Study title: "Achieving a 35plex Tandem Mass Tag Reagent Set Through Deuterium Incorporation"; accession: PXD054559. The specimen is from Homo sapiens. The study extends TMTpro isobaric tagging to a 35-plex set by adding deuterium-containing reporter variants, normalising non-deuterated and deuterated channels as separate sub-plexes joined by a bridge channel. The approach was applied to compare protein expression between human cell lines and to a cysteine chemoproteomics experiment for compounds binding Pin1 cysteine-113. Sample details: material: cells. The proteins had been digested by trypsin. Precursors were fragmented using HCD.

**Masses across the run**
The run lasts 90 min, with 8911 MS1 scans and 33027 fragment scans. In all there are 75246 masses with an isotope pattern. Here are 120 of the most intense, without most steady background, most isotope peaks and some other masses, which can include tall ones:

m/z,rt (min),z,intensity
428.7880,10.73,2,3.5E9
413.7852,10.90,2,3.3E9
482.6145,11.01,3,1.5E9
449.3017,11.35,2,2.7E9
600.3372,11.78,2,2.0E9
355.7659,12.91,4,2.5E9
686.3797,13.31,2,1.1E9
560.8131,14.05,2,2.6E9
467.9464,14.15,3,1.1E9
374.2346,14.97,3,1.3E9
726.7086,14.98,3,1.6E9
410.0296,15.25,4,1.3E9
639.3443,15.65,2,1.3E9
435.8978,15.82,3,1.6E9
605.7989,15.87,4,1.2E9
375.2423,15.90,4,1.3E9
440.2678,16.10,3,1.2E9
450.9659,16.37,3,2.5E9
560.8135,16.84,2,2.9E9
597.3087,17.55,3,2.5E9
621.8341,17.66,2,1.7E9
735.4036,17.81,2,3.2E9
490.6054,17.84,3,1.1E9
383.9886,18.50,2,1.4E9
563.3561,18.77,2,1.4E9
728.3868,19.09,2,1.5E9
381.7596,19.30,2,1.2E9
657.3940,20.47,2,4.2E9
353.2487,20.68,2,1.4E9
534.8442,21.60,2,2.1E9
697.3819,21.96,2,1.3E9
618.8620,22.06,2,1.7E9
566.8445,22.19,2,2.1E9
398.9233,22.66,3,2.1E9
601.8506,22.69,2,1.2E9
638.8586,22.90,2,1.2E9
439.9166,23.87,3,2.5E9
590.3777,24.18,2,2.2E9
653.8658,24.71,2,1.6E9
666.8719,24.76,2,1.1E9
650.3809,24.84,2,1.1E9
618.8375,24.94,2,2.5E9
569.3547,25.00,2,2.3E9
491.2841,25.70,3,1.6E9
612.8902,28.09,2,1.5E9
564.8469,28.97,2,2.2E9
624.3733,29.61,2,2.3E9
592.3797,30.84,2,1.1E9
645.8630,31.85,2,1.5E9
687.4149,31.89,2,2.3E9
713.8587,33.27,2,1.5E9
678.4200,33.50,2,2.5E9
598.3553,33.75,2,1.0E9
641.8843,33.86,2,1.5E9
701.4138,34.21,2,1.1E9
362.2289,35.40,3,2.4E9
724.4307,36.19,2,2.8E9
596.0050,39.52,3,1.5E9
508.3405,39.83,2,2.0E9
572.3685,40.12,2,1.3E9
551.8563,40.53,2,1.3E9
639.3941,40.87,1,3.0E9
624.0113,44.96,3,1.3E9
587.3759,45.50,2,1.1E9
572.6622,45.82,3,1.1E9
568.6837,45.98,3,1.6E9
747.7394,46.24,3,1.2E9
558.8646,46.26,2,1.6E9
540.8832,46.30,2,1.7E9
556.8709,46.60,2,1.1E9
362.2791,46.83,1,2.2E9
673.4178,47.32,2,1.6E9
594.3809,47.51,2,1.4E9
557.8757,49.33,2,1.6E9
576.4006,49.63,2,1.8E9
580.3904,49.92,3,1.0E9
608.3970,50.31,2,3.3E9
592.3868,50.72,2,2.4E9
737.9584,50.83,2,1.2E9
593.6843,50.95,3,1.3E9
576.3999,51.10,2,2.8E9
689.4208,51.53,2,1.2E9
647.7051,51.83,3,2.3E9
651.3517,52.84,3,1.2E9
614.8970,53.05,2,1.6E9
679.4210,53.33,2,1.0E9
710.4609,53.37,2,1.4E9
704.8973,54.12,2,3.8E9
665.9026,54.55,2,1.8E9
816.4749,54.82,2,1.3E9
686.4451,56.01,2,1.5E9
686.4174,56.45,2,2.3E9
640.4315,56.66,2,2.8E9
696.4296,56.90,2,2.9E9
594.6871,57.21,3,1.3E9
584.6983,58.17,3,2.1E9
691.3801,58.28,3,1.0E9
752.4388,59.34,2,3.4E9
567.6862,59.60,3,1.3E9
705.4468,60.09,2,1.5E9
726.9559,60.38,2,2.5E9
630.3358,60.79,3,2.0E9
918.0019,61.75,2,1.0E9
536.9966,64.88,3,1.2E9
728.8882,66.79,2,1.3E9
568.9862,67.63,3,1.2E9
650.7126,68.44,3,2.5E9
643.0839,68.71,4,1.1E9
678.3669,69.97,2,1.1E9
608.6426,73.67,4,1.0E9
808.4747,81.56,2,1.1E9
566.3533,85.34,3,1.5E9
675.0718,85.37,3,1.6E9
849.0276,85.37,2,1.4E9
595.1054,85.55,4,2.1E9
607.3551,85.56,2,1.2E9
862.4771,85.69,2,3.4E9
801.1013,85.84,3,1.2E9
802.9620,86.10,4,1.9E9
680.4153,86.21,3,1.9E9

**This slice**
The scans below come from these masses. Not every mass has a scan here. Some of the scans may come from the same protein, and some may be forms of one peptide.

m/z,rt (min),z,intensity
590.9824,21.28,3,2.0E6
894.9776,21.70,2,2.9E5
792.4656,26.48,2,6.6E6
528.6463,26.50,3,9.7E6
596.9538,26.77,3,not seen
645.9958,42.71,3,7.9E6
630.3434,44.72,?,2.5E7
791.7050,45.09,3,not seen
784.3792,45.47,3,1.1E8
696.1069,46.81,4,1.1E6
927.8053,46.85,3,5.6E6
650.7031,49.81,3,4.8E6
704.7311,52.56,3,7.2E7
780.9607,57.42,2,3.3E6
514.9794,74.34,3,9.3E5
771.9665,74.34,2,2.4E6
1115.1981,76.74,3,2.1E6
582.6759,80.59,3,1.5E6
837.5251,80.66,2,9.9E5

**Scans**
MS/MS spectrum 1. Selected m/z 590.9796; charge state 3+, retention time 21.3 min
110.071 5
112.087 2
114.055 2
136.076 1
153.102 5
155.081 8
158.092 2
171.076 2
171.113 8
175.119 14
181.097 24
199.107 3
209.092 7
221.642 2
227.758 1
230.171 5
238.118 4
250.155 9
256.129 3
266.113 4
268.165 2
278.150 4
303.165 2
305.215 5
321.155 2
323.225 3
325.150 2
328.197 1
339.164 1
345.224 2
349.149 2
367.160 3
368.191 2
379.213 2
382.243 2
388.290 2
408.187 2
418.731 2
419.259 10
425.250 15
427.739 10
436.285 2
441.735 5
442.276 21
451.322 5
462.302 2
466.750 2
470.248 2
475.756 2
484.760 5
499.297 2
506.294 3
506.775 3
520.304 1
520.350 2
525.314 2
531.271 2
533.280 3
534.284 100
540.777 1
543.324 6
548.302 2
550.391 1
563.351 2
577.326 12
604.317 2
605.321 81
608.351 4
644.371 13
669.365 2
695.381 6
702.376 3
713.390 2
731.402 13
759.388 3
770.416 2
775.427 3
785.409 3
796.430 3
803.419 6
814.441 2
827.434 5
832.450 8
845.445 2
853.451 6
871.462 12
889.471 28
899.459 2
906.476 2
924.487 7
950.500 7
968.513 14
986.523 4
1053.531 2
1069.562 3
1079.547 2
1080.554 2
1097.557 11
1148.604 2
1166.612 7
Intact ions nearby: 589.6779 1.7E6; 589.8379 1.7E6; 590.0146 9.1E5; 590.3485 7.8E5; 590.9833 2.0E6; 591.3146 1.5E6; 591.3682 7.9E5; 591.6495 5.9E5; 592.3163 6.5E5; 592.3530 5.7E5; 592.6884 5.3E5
Peak identities:
- 175.119: y(1)+
- 345.224: y(3)+
- 442.276: y(4)+
- 221.642: y(4)++
- 543.324: y(5)+
- 644.371: y(6)+
- 731.402: y(7)+
- 814.441: y(8)+
- 871.462: y(9)+
- 968.513: y(10)+
- 484.760: y(10)++
- 1069.562: y(11)+
- 1166.612: y(12)+
- 419.259: b(1)+
- 534.284: b(2)+
- 605.321: b(3)+
- 702.376: b(4)+
- 803.419: b(5)+
- 158.092: y(1)-NH3+
- 328.197: y(3)-NH3+
- 425.250: y(4)-NH3+
- 525.314: y(5)-H2O+
- 713.390: y(7)-H2O+
- 796.430: y(8)-H2O+
- 853.451: y(9)-H2O+
- 950.500: y(10)-H2O+
- 475.756: y(10)-H2O++
- 1148.604: y(12)-H2O+
- 785.409: b(5)-H2O+
- 506.294: a(2)+
- 577.326: a(3)+
- 775.427: a(5)+
- 155.081: int(PG)
- 171.076: int(T(-18.01)S)
- 171.113: int(GL)
- 181.097: int(PT-H2O)
- 199.107: int(PT)
- 238.118: int(PGT(-18.01))
- 256.129: int(TPG)
- 268.165: int(PGL)
- 325.150: int(PGT(-18.01)S)
- 339.164: int(TPGT(-18.01))
- 112.087: imm. R-NH3
- 305.215: cleaved tag
Plausible peptides:
  (+304.21)-NDAPTPGT(-18.01)STTPGLR | 50%
  (+304.21)-NDAPTPGTS(-18.01)TTPGLR | 5%
Too few site-determining ions to place the modification firmly.
From: Transducin-like enhancer protein 3 (TLE3, Q04726), if the peptide is right

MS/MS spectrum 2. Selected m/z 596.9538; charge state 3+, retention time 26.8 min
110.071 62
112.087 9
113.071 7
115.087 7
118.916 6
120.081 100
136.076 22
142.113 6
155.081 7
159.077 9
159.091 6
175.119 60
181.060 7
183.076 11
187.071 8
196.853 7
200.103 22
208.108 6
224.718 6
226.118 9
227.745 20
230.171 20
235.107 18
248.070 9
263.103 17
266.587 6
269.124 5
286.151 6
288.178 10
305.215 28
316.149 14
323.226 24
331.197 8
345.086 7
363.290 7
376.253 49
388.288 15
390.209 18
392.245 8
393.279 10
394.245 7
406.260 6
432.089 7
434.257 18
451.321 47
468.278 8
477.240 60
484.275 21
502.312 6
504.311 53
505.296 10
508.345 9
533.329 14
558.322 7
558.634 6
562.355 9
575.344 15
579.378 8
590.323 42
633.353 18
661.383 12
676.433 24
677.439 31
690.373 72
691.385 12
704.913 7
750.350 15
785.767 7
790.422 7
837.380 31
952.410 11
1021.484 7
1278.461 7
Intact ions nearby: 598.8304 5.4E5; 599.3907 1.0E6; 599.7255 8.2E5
Peak identities:
- 175.119: y(1)+
- 390.209: y(3)+
- 477.240: y(4)+
- 590.323: y(5)+
- 750.350: y(6)+
- 837.380: y(7)+
- 952.410: y(8)+
- 376.253: b(1)+
- 504.311: b(2)+
- 575.344: b(3)+
- 690.373: b(4)+
- 286.151: y(2)-NH3+
- 558.322: b(3)-NH3+
- 1021.484: b(7)-H2O+
- 159.077: int(AD-CO)
- 187.071: int(AD)
- 200.103: int(QA)
- 235.107: int(DF-CO)
- 248.070: int(SC(+57.02))
- 263.103: int(DF)
- 112.087: imm. R-NH3
- 120.081: imm. F
- 305.215: cleaved tag
Plausible peptides:
  (+304.21)-AQADFDSC(+57.02)ISSQR | 99%
From: Protein PRRC2B (PRRC2B, Q5JSZ5)

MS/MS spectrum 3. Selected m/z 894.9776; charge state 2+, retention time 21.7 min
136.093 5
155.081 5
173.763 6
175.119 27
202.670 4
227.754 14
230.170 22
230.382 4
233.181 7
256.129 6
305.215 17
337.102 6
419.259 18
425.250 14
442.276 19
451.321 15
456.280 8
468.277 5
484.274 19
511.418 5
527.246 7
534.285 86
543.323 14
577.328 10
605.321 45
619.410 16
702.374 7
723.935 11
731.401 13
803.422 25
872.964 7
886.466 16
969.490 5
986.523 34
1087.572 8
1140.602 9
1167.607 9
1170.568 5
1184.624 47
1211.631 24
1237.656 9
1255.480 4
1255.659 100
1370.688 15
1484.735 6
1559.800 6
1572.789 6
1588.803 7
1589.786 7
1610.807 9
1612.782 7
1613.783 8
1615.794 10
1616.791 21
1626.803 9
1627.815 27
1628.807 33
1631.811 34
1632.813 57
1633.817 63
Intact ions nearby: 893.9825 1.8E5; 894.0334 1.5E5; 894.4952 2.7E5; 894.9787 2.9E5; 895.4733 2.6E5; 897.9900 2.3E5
Peak identities:
- 175.119: y(1)+
- 442.276: y(4)+
- 543.323: y(5)+
- 731.401: y(7)+
- 986.523: y(10)+
- 1087.572: y(11)+
- 1184.624: y(12)+
- 1255.659: y(13)+
- 1370.688: y(14)+
- 419.259: b(1)+
- 534.285: b(2)+
- 605.321: b(3)+
- 702.374: b(4)+
- 803.422: b(5)+
- 425.250: y(4)-NH3+
- 969.490: y(10)-NH3+
- 1167.607: y(12)-NH3+
- 1237.656: y(13)-H2O+
- 577.328: a(3)+
- 886.466: precursor-NH3++
- 155.081: int(PG)
- 256.129: int(TPG)
- 305.215: cleaved tag
Plausible peptides:
  (+304.21)-NDAPTPGTSTTPGLR | 99%
From: Transducin-like enhancer protein 3 (TLE3, Q04726)

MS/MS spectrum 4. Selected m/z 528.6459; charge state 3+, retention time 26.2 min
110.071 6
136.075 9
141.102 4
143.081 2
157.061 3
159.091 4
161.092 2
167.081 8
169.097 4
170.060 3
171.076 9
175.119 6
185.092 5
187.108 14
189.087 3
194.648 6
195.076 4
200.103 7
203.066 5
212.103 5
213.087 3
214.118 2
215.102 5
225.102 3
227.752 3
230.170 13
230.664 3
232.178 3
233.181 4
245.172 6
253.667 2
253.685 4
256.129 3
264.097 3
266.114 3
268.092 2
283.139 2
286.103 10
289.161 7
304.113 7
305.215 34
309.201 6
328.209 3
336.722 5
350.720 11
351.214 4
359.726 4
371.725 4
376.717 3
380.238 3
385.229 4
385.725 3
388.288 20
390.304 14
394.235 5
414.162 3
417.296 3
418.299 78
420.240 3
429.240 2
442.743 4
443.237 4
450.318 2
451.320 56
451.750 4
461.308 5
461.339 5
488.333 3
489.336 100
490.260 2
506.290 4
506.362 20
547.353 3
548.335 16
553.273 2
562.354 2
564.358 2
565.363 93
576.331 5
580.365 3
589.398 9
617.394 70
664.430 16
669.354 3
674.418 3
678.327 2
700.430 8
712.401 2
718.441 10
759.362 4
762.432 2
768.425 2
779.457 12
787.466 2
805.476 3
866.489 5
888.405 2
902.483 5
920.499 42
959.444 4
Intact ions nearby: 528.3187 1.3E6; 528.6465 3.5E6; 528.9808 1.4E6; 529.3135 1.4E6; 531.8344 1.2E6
Peak identities:
- 451.320: y(1)+
- 565.363: y(2)+
- 664.430: y(3)+
- 779.457: y(4)+
- 866.489: y(5)+
- 418.299: b(1)+
- 489.336: b(2)+
- 617.394: b(3)+
- 718.441: b(4)+
- 805.476: b(5)+
- 920.499: b(6)+
- 547.353: y(2)-H2O+
- 548.335: y(2)-NH3+
- 762.432: y(4)-NH3+
- 700.430: b(4)-H2O+
- 787.466: b(5)-H2O+
- 902.483: b(6)-H2O+
- 390.304: a(1)+
- 461.339: a(2)+
- 589.398: a(3)+
- 161.092: int(TS-CO)
- 171.076: int(TS-H2O)
- 187.108: int(DV-CO)
- 189.087: int(TS)
- 200.103: int(AQ)
- 203.066: int(SD)
- 214.118: int(VN)
- 215.102: int(DV)
- 286.103: int(TSD-H2O)
- 304.113: int(TSD)
- 305.215: cleaved tag
Plausible peptides:
  (+304.21)-LAQTSDVNK(+304.21) | 99%
From: Rho GTPase-activating protein 17 (ARHGAP17, Q68EM7)

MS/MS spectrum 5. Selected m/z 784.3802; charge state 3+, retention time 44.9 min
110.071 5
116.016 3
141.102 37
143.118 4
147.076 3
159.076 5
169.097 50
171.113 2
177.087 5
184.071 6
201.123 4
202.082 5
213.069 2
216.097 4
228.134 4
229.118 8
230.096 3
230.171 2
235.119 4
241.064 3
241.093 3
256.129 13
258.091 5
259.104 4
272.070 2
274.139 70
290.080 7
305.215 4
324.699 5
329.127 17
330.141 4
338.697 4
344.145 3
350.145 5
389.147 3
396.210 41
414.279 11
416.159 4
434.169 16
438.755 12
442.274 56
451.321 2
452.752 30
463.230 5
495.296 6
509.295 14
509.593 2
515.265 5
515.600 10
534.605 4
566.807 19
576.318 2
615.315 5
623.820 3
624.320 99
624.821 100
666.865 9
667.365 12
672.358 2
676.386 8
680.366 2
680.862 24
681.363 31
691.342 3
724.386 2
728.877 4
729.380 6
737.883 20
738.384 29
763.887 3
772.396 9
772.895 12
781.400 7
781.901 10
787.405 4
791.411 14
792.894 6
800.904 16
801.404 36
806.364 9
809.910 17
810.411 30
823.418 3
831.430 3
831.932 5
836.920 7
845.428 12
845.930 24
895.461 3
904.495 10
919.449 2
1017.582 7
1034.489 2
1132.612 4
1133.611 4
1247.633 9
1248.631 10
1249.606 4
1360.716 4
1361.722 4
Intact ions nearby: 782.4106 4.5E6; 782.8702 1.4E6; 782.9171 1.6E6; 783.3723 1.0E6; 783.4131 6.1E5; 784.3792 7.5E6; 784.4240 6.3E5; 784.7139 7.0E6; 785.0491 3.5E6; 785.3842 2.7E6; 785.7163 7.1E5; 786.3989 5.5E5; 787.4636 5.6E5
Peak identities:
- 177.087: y(2)+
- 274.139: y(3)+
- 434.169: y(4)+
- 442.274: b(1)+
- 676.386: b(3)+
- 338.697: b(3)++
- 791.411: b(4)+
- 396.210: b(4)++
- 904.495: b(5)+
- 452.752: b(5)++
- 1017.582: b(6)+
- 509.295: b(6)++
- 1132.612: b(7)+
- 566.807: b(7)++
- 1247.633: b(8)+
- 624.320: b(8)++
- 1360.716: b(9)+
- 680.862: b(9)++
- 737.883: b(10)++
- 781.400: b(11)++
- 809.910: b(12)++
- 845.428: b(13)++
- 159.076: y(2)-H2O+
- 256.129: y(3)-H2O+
- 416.159: y(4)-H2O+
- 615.315: b(8)-H2O++
- 728.877: b(10)-H2O++
- 772.396: b(11)-H2O++
- 800.904: b(12)-H2O++
- 801.404: b(12)-NH3++
- 836.920: b(13)-NH3++
- 414.279: a(1)+
- 141.102: int(PA-CO)
- 143.118: int(AV-CO)
- 169.097: int(PA)
- 171.113: int(AV)
- 184.071: int(NS-H2O)
- 201.123: int(DI-CO)
- 202.082: int(NS)
- 216.097: int(SGA)
- 228.134: int(IN)
- 229.118: int(DI)
- 230.096: int(C(+57.02)P-CO)
- 235.119: int(PH)
- 241.093: int(NSG-H2O)
- 258.091: int(C(+57.02)P)
- 259.104: int(NSG)
- 272.070: int(EC(+57.02)-H2O)
- 290.080: int(EC(+57.02))
- 329.127: int(C(+57.02)PA)
- 330.141: int(NSGA)
- 344.145: int(IDD)
- 350.145: int(PHD)
- 389.147: int(VEC(+57.02))
- 463.230: int(PHDI)
- 691.342: int(PHDIID)
- 110.071: imm. H
- 305.215: cleaved tag
- 624.821: b(8)++ iso1
- 681.363: b(9)++ iso1
- 729.380: b(10)-H2O++ iso1
- 738.384: b(10)++ iso1
- 772.895: b(11)-H2O++ iso1
- 781.901: b(11)++ iso1
- 810.411: b(12)++ iso1
- 845.930: b(13)++ iso1
- 1133.611: b(7)+ iso1
- 1248.631: b(8)+ iso1
- 1361.722: b(9)+ iso1
Plausible peptides:
  (+304.21)-HPHDIIDDINSGAVEC(+57.02)PAS | 99%
From: Large ribosomal subunit protein uL11 (RPL12, P30050)

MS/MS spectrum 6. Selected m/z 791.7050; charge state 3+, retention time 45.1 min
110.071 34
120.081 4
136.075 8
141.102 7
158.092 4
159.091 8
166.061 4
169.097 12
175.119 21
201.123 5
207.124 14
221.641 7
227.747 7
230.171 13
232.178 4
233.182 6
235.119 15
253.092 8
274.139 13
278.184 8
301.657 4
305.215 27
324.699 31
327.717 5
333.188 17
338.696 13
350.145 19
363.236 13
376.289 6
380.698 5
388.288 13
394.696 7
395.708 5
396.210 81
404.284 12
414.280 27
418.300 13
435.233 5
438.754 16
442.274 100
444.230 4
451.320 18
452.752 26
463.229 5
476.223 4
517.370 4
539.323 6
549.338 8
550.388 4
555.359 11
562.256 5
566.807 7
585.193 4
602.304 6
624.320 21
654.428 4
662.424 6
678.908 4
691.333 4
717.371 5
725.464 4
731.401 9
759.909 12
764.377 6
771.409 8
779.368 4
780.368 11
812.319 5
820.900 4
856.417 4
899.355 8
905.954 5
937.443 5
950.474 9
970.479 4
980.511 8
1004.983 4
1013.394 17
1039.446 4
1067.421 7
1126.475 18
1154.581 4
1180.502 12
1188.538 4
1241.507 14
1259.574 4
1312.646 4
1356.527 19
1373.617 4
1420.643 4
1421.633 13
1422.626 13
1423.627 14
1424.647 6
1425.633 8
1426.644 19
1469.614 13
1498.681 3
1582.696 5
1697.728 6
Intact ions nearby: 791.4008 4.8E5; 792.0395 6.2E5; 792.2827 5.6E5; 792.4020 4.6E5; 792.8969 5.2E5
Peak identities: no assignments
Plausible peptides: no reliable match

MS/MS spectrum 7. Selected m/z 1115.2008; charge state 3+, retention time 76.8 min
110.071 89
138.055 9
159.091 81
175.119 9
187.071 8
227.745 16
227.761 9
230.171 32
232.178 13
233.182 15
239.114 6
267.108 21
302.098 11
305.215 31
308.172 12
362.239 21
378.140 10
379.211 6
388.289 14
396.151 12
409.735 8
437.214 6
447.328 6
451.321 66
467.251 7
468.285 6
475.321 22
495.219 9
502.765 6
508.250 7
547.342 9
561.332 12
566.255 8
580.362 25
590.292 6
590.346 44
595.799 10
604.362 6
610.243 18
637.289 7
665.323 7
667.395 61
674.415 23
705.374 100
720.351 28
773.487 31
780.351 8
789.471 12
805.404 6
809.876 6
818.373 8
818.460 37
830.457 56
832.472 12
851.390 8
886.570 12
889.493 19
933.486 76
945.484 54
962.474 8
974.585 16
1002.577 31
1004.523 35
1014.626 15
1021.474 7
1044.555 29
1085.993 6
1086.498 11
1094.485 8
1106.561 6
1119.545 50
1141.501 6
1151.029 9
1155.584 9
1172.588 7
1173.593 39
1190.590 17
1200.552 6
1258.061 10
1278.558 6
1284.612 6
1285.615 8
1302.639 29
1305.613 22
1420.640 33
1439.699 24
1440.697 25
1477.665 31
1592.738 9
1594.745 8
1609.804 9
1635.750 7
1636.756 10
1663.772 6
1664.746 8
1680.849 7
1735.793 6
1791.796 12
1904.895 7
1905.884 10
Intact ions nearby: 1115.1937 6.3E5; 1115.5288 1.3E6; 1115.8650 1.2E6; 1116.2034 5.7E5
Peak identities:
- 451.321: y(1)+
- 580.362: y(2)+
- 667.395: y(3)+
- 830.457: y(4)+
- 945.484: y(5)+
- 1044.555: y(6)+
- 1173.593: y(7)+
- 1302.639: y(8)+
- 1439.699: y(9)+
- 720.351: y(9)++
- 1609.804: y(11)+
- 805.404: y(11)++
- 1680.849: y(12)+
- 962.474: y(14)++
- 362.239: b(1)+
- 475.321: b(2)+
- 590.346: b(3)+
- 705.374: b(4)+
- 818.460: b(5)+
- 933.486: b(6)+
- 1004.523: b(7)+
- 1119.545: b(8)+
- 1190.590: b(9)+
- 1305.613: b(10)+
- 1420.640: b(11)+
- 1477.665: b(12)+
- 1791.796: b(15)+
- 1904.895: b(16)+
- 1021.474: b(17)++
- 1085.993: b(18)++
- 1155.584: y(7)-H2O+
- 1285.615: y(8)-NH3+
- 1172.588: b(9)-H2O+
- 1141.501: b(19)-H2O++
- 447.328: a(2)+
- 187.071: int(DA)
- 239.114: int(HE-CO)
- 267.108: int(HE)
- 302.098: int(DAD)
- 308.172: int(GLH)
- 378.140: int(HEE-H2O)
- 379.211: int(AGLH)
- 396.151: int(HEE)
- 437.214: int(GLHE)
- 495.219: int(HEEV)
- 110.071: imm. H
- 159.091: imm. W
- 305.215: cleaved tag
- 1086.498: b(18)++ iso1
- 1440.697: y(9)+ iso1
- 1905.884: b(16)+ iso1
Plausible peptides:
  (+304.21)-GLDDLDADADDGWAGLHEEVDYSEK(+304.21) | 99%
From: Protein PRRC2B (PRRC2B, Q5JSZ5)

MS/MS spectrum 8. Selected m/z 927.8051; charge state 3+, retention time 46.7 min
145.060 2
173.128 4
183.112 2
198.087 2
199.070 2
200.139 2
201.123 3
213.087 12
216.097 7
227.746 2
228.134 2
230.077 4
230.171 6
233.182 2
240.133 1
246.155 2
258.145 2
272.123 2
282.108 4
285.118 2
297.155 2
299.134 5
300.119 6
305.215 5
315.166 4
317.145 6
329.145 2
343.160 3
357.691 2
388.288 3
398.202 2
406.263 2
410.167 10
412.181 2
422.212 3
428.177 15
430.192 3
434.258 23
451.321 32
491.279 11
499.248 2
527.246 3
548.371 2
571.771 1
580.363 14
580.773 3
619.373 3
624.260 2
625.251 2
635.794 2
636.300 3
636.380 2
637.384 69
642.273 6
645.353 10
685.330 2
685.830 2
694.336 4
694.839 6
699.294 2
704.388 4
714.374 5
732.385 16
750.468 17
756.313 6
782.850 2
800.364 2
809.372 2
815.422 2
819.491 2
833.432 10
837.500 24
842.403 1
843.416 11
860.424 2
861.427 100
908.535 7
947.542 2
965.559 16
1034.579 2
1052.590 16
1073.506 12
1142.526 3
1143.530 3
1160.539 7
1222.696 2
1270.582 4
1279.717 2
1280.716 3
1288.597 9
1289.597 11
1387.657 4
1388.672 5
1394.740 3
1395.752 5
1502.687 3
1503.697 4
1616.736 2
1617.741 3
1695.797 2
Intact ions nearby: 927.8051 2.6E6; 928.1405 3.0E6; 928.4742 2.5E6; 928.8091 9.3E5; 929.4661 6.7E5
Peak identities:
- 451.321: y(1)+
- 580.363: y(2)+
- 637.384: y(3)+
- 750.468: y(4)+
- 837.500: y(5)+
- 908.535: y(6)+
- 965.559: y(7)+
- 1052.590: y(8)+
- 1222.696: y(10)+
- 1279.717: y(11)+
- 1394.740: y(12)+
- 434.258: b(1)+
- 491.279: b(2)+
- 645.353: b(4)+
- 732.385: b(5)+
- 861.427: b(6)+
- 1073.506: b(8)+
- 1160.539: b(9)+
- 1288.597: b(10)+
- 1387.657: b(11)+
- 1502.687: b(12)+
- 1616.736: b(14)+
- 619.373: y(3)-H2O+
- 819.491: y(5)-H2O+
- 947.542: y(7)-H2O+
- 1034.579: y(8)-H2O+
- 714.374: b(5)-H2O+
- 843.416: b(6)-H2O+
- 1142.526: b(9)-H2O+
- 1270.582: b(10)-H2O+
- 406.263: a(1)+
- 704.388: a(5)+
- 833.432: a(6)+
- 145.060: int(GS)
- 173.128: int(LS-CO)
- 183.112: int(LS-H2O)
- 198.087: int(SQ-H2O)
- 200.139: int(QV-CO)
- 201.123: int(LS)
- 213.087: int(PD)
- 216.097: int(SQ)
- 228.134: int(QV)
- 230.077: int(DGG)
- 240.133: int(GLS-H2O)
- 258.145: int(GLS)
- 272.123: int(VDG)
- 282.108: int(PDS-H2O)
- 297.155: int(SQV-H2O)
- 299.134: int(GPGS)
- 300.119: int(PDS)
- 315.166: int(SQV)
- 329.145: int(VDGG)
- 343.160: int(QVD)
- 428.177: int(PDSQ)
- 430.192: int(DSQV)
- 527.246: int(PDSQV)
- 642.273: int(PDSQVD)
- 305.215: cleaved tag
- 1143.530: b(9)-H2O+ iso1
- 1289.597: b(10)+ iso1
- 1388.672: b(11)+ iso1
- 1395.752: y(12)+ iso1
- 1503.697: b(12)+ iso1
- 1617.741: b(14)+ iso1
Plausible peptides:
  (+304.21)-EGPGSEPDSQVDGGLSGASLGEK(+304.21) | 99%
From: Protein PRRC2B (PRRC2B, Q5JSZ5)

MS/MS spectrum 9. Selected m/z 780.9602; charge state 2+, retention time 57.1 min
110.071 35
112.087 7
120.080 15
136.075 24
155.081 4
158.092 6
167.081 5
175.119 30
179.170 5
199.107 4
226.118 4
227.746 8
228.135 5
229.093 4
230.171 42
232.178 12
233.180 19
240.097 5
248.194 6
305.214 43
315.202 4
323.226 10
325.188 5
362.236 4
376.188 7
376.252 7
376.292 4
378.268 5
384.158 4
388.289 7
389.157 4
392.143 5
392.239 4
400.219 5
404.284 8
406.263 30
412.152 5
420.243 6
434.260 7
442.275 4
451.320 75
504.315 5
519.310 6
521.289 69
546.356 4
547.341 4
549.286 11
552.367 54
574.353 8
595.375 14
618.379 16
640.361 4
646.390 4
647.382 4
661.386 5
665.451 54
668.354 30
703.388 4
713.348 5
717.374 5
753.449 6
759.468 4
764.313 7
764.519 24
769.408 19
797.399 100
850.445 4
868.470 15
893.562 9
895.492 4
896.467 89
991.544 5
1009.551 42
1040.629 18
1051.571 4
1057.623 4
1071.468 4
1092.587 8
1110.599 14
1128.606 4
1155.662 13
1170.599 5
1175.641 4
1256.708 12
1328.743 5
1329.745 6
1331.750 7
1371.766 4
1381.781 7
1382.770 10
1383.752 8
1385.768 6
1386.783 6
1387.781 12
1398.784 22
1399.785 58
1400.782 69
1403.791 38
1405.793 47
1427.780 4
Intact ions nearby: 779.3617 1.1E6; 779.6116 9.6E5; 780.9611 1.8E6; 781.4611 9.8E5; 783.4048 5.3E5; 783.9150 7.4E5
Peak identities:
- 451.320: y(1)+
- 552.367: y(2)+
- 665.451: y(3)+
- 764.519: y(4)+
- 893.562: y(5)+
- 1040.629: y(6)+
- 1155.662: y(7)+
- 406.263: b(1)+
- 521.289: b(2)+
- 668.354: b(3)+
- 797.399: b(4)+
- 896.467: b(5)+
- 1009.551: b(6)+
- 1110.599: b(7)+
- 991.544: b(6)-H2O+
- 1092.587: b(7)-H2O+
- 378.268: a(1)+
- 640.361: a(3)+
- 769.408: a(4)+
- 868.470: a(5)+
- 376.188: int(FEV)
- 392.143: int(DFE)
- 120.080: imm. F
- 305.214: cleaved tag
Plausible peptides:
  (+304.21)-TDFEVLTK(+304.21) | 99%
From: Dual specificity mitogen-activated protein kinase kinase 7 (MAP2K7, O14733)

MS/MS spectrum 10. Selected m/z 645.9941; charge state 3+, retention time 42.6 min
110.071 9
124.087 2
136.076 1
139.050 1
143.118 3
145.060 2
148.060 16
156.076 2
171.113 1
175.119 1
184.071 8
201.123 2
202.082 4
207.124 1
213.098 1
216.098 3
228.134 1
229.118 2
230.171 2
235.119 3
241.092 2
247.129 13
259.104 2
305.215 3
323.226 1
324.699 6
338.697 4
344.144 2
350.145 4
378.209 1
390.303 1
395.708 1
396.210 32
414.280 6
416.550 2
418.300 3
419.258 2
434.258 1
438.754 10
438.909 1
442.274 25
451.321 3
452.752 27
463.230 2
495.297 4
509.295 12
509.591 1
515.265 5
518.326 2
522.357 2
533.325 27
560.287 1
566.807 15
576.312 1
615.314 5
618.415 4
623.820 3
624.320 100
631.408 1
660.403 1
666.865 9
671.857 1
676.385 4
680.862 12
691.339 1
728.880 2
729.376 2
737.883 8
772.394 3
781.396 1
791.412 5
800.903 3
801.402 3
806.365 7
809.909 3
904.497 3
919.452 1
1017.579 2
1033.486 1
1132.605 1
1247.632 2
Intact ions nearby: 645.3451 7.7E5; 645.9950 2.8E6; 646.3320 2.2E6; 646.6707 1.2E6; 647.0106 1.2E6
Relative to scan 5, the neutral mass is about 415.16 Da lighter. The peaks in common include scan 5's b(7)+, b(7)++, b(8)+, b(8)++, b(9)++, b(10)++, b(11)++ and b(12)++.
Peak identities:
- 148.060: y(1)+
- 247.129: y(2)+
- 442.274: b(1)+
- 676.385: b(3)+
- 338.697: b(3)++
- 791.412: b(4)+
- 396.210: b(4)++
- 904.497: b(5)+
- 452.752: b(5)++
- 1017.579: b(6)+
- 509.295: b(6)++
- 1132.605: b(7)+
- 566.807: b(7)++
- 1247.632: b(8)+
- 624.320: b(8)++
- 680.862: b(9)++
- 737.883: b(10)++
- 781.396: b(11)++
- 809.909: b(12)++
- 229.118: y(2)-H2O+
- 615.314: b(8)-H2O++
- 671.857: b(9)-H2O++
- 728.880: b(10)-H2O++
- 729.376: b(10)-NH3++
- 772.394: b(11)-H2O++
- 800.903: b(12)-H2O++
- 801.402: b(12)-NH3++
- 414.280: a(1)+
- 143.118: int(AV-CO)
- 145.060: int(SG)
- 171.113: int(AV)
- 184.071: int(NS-H2O)
- 202.082: int(NS)
- 207.124: int(PH-CO)
- 216.098: int(SGA)
- 228.134: int(IN)
- 235.119: int(PH)
- 241.092: int(NSG-H2O)
- 259.104: int(NSG)
- 344.144: int(IDD)
- 350.145: int(PHD)
- 463.230: int(PHDI)
- 576.312: int(PHDII)
- 691.339: int(PHDIID)
- 110.071: imm. H
- 305.215: cleaved tag
Plausible peptides:
  (+304.21)-HPHDIIDDINSGAVE | 99%
From: Large ribosomal subunit protein uL11 (RPL12, P30050)

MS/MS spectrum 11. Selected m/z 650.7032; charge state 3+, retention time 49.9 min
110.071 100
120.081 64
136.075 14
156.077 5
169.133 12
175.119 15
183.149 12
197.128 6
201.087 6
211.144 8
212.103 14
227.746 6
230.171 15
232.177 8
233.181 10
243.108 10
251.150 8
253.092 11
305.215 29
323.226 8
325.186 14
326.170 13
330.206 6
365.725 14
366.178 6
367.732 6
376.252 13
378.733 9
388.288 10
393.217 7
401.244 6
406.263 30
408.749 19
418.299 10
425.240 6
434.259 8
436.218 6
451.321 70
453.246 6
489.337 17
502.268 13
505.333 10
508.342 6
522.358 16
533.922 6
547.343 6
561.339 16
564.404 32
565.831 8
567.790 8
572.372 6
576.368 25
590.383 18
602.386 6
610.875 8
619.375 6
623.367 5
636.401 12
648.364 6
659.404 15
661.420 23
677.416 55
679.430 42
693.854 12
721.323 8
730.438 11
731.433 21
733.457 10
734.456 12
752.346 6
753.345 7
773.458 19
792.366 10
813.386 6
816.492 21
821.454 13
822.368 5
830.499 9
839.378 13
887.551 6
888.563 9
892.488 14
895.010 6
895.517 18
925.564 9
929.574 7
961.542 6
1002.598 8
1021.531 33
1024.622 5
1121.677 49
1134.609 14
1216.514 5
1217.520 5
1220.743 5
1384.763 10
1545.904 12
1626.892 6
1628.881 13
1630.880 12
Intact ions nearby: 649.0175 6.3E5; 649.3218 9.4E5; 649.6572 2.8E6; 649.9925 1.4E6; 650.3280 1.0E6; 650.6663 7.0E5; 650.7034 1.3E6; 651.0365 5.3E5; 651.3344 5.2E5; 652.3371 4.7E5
Peak identities:
- 451.321: y(1)+
- 564.404: y(2)+
- 679.430: y(3)+
- 816.492: y(4)+
- 408.749: y(4)++
- 929.574: y(5)+
- 376.252: b(1)+
- 489.337: b(2)+
- 590.383: b(3)+
- 661.420: b(4)+
- 821.454: b(5)+
- 892.488: b(6)+
- 1021.531: b(7)+
- 1134.609: b(8)+
- 693.854: b(10)++
- 572.372: b(3)-H2O+
- 366.178: int(LHD)
- 110.071: imm. H
- 305.215: cleaved tag
Plausible peptides:
  (+304.21)-AITAC(+57.02)AELHDLK(+304.21) | 99%
From: Paladin (PALD1, Q9ULE6)

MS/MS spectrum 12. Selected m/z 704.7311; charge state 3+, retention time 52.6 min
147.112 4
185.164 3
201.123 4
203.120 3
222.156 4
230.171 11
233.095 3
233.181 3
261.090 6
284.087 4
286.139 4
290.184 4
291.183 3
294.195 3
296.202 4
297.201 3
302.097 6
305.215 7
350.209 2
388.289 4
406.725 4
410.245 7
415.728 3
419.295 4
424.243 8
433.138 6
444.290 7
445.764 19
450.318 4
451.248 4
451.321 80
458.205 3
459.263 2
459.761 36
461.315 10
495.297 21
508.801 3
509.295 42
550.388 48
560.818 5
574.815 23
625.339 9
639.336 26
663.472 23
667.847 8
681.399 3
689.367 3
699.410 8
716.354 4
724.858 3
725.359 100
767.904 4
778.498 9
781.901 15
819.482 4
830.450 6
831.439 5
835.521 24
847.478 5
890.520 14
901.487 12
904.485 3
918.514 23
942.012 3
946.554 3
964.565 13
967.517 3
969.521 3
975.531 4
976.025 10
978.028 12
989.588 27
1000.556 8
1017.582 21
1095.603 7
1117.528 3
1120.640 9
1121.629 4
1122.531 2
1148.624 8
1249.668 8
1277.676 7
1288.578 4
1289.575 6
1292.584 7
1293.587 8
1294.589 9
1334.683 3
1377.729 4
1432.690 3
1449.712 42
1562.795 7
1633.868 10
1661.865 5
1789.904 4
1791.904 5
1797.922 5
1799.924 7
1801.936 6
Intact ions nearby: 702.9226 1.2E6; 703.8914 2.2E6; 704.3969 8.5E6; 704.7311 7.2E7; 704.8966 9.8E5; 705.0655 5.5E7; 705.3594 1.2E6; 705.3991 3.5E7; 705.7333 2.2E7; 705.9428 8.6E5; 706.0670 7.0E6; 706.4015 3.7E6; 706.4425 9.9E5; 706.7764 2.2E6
Peak identities:
- 451.321: y(1)+
- 550.388: y(2)+
- 663.472: y(3)+
- 778.498: y(4)+
- 835.521: y(5)+
- 964.565: y(6)+
- 1095.603: y(7)+
- 461.315: b(1)+
- 847.478: b(5)+
- 424.243: b(5)++
- 918.514: b(6)+
- 459.761: b(6)++
- 1017.582: b(7)+
- 509.295: b(7)++
- 1148.624: b(8)+
- 574.815: b(8)++
- 1277.676: b(9)+
- 639.336: b(9)++
- 1334.683: b(10)+
- 667.847: b(10)++
- 1449.712: b(11)+
- 725.359: b(11)++
- 1562.795: b(12)+
- 781.901: b(12)++
- 1661.865: b(13)+
- 831.439: b(13)++
- 946.554: y(6)-H2O+
- 1633.868: y(13)-H2O+
- 699.410: b(4)-NH3+
- 350.209: b(4)-NH3++
- 830.450: b(5)-NH3+
- 415.728: b(5)-NH3++
- 901.487: b(6)-NH3+
- 451.248: b(6)-NH3++
- 1000.556: b(7)-NH3+
- 1432.690: b(11)-NH3+
- 716.354: b(11)-H2O++
- 819.482: a(5)+
- 890.520: a(6)+
- 989.588: a(7)+
- 1249.668: a(9)+
- 233.095: int(ME-CO)
- 261.090: int(ME)
- 284.087: int(EGD-H2O)
- 286.139: int(GDL)
- 302.097: int(EGD)
- 433.138: int(MEGD)
- 458.205: int(PASMA)
- 305.215: cleaved tag
Plausible peptides:
  (+304.21)-RPASMAVMEGDLVK(+304.21) | 99%
From: Rho GTPase-activating protein 17 (ARHGAP17, Q68EM7)

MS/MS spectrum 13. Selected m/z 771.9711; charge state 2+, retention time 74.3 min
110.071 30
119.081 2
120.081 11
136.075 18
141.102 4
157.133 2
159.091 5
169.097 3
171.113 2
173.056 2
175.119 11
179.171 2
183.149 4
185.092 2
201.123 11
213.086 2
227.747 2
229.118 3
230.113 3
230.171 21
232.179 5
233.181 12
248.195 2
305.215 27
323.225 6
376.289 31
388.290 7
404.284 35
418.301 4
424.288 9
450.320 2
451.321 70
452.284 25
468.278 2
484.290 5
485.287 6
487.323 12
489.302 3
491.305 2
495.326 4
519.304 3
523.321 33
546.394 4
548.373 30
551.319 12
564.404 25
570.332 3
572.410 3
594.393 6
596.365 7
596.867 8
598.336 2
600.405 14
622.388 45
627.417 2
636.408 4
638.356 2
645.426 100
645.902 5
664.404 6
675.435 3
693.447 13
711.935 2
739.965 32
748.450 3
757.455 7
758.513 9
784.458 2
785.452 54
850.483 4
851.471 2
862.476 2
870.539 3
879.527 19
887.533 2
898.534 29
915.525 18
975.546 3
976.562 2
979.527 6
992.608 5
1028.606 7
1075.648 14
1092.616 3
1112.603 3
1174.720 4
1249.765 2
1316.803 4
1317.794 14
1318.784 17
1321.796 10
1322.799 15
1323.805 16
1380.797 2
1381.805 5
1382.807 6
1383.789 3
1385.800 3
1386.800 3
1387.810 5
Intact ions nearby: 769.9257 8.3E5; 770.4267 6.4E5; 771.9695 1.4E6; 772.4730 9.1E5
Peak identities:
- 451.321: y(1)+
- 564.404: y(2)+
- 693.447: y(3)+
- 879.527: y(4)+
- 992.608: y(5)+
- 570.332: y(6)++
- 404.284: b(1)+
- 551.319: b(2)+
- 664.404: b(3)+
- 850.483: b(4)+
- 979.527: b(5)+
- 1092.616: b(6)+
- 546.394: y(2)-H2O+
- 675.435: y(3)-H2O+
- 1075.648: y(6)-CH4SO+
- 487.323: b(2)-CH4SO+
- 600.405: b(3)-CH4SO+
- 915.525: b(5)-CH4SO+
- 1028.606: b(6)-CH4SO+
- 376.289: a(1)+
- 523.321: a(2)+
- 636.408: a(3)+
- 739.965: precursor-CH4SO++
- 159.091: imm. W
- 305.215: cleaved tag
Plausible peptides:
  (+304.21)-VM(+15.99)IWELK(+304.21) | 90%
From: WD repeat-containing protein 11 (WDR11, Q9BZH6)
Probable co-eluting peptide: (+304.21)-FAVYLPPK(+304.21), 2+, precursor 771.98. Ions: y(2)+ 548.373, b(3)+ 622.388, y(3)+ 645.426, y(4)+ 758.513, b(4)+ 785.452, b(5)+ 898.534

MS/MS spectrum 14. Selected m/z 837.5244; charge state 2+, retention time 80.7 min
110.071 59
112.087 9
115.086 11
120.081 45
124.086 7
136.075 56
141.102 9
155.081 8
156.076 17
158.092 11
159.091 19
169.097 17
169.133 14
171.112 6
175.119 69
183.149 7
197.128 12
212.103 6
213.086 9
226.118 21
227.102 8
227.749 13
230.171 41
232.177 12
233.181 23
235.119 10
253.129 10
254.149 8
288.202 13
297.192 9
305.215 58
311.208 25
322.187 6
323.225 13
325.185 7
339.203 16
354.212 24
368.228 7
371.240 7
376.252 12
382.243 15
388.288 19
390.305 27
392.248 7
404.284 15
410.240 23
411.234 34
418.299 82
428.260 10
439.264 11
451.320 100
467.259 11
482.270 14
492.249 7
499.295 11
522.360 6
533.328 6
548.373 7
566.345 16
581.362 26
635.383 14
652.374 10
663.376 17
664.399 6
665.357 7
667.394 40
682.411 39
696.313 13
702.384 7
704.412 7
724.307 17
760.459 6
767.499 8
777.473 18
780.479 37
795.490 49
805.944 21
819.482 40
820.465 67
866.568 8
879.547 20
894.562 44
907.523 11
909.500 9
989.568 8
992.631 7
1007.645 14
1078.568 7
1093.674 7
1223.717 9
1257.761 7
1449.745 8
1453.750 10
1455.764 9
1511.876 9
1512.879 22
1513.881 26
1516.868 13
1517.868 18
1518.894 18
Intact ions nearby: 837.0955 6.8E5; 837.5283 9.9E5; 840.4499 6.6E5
Peak identities:
- 451.320: y(1)+
- 566.345: y(2)+
- 667.394: y(3)+
- 780.479: y(4)+
- 879.547: y(5)+
- 992.631: y(6)+
- 1093.674: y(7)+
- 418.299: b(1)+
- 581.362: b(2)+
- 682.411: b(3)+
- 795.490: b(4)+
- 894.562: b(5)+
- 1007.645: b(6)+
- 1223.717: b(8)+
- 664.399: b(3)-H2O+
- 390.305: a(1)+
- 767.499: a(4)+
- 866.568: a(5)+
- 136.075: imm. Y
- 305.215: cleaved tag
Plausible peptides:
  (+304.21)-LYTLVITDK(+304.21) | 99%
From: Large ribosomal subunit protein eL38 (RPL38, P63173)

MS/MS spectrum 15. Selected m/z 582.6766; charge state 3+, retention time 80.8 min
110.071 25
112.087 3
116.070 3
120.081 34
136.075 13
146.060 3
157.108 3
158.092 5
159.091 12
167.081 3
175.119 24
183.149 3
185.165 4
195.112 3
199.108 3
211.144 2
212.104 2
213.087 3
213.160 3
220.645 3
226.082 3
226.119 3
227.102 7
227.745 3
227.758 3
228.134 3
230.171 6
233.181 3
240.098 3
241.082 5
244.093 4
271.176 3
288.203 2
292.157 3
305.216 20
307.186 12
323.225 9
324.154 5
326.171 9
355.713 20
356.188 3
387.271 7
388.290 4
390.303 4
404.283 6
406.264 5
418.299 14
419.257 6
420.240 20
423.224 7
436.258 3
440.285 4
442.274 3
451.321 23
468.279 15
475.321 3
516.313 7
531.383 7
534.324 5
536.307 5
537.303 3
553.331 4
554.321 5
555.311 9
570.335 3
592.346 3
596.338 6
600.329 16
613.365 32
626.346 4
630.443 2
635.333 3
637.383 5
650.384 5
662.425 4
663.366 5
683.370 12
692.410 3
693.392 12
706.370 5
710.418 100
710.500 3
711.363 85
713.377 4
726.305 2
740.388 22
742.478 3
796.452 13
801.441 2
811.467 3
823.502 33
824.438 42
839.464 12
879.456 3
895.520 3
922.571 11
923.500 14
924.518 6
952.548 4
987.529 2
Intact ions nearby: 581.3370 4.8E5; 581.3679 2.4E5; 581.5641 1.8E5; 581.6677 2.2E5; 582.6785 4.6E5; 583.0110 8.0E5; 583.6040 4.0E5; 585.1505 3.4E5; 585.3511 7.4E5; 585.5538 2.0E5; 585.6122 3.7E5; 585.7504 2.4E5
Peak identities:
- 175.119: y(1)+
- 288.203: y(2)+
- 387.271: y(3)+
- 516.313: y(4)+
- 613.365: y(5)+
- 307.186: y(5)++
- 710.418: y(6)+
- 355.713: y(6)++
- 823.502: y(7)+
- 922.571: y(8)+
- 468.279: b(1)+
- 711.363: b(3)+
- 824.438: b(4)+
- 157.108: y(1)-H2O+
- 158.092: y(1)-NH3+
- 271.176: y(2)-NH3+
- 596.338: y(5)-NH3+
- 692.410: y(6)-H2O+
- 693.392: y(6)-NH3+
- 440.285: a(1)+
- 555.311: a(2)+
- 683.370: a(3)+
- 796.452: a(4)+
- 183.149: int(IP-CO)
- 185.165: int(LV-CO)
- 195.112: int(PP)
- 199.108: int(PE-CO)
- 211.144: int(IP)
- 213.160: int(LV)
- 227.102: int(PE)
- 244.093: int(DQ)
- 324.154: int(PPE)
- 326.171: int(PEV)
- 423.224: int(PPEV)
- 536.307: int(PPEVL)
- 112.087: imm. R-NH3
- 136.075: imm. Y
- 305.216: cleaved tag
Plausible peptides:
  (+304.21)-YDQLVIPPEVLR | 99%
From: Rho GTPase-activating protein 8 (ARHGAP8, P85298)

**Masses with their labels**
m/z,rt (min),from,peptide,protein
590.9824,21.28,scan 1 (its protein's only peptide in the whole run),(+304.21)-NDAPTPGT(-18.01)STTPGLR (only a guess),"TLE3, if the peptide is right (rests on one peptide)"
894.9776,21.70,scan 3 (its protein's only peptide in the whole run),(+304.21)-NDAPTPGTSTTPGLR,TLE3 (rests on one peptide)
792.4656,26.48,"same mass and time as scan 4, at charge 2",(+304.21)-LAQTSDVNK(+304.21),ARHGAP17
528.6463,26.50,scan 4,(+304.21)-LAQTSDVNK(+304.21),ARHGAP17
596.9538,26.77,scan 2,(+304.21)-AQADFDSC(+57.02)ISSQR,PRRC2B
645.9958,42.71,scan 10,(+304.21)-HPHDIIDDINSGAVE,RPL12
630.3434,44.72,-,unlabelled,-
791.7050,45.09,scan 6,unlabelled,-
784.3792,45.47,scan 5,(+304.21)-HPHDIIDDINSGAVEC(+57.02)PAS,RPL12
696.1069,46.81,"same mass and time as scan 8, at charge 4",(+304.21)-EGPGSEPDSQVDGGLSGASLGEK(+304.21),PRRC2B
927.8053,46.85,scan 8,(+304.21)-EGPGSEPDSQVDGGLSGASLGEK(+304.21),PRRC2B
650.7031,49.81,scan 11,(+304.21)-AITAC(+57.02)AELHDLK(+304.21),PALD1
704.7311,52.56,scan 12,(+304.21)-RPASMAVMEGDLVK(+304.21),ARHGAP17
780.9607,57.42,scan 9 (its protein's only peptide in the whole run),(+304.21)-TDFEVLTK(+304.21),MAP2K7 (rests on one peptide)
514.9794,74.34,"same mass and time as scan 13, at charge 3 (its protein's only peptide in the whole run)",(+304.21)-VM(+15.99)IWELK(+304.21),WDR11 (rests on one peptide)
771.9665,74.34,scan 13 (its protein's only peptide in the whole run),(+304.21)-VM(+15.99)IWELK(+304.21),WDR11 (rests on one peptide)
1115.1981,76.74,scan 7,(+304.21)-GLDDLDADADDGWAGLHEEVDYSEK(+304.21),PRRC2B
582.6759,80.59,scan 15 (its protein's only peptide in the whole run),(+304.21)-YDQLVIPPEVLR,ARHGAP8 (rests on one peptide)
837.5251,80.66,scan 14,(+304.21)-LYTLVITDK(+304.21),RPL38

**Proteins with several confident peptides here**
- Scans 2, 7 and 8: 3 peptides of Protein PRRC2B (PRRC2B, Q5JSZ5). These scans cover residues 360-384, 812-824 and 1391-1413 of its 2229 residues.
- Scans 4 and 12: 2 peptides of Rho GTPase-activating protein 17 (ARHGAP17, Q68EM7). These scans cover residues 385-393 and 481-494 of its 881 residues.
- Scans 5 and 10: 2 peptides of Large ribosomal subunit protein uL11 (RPL12, P30050). These scans cover residues 147-165 of its 165 residues.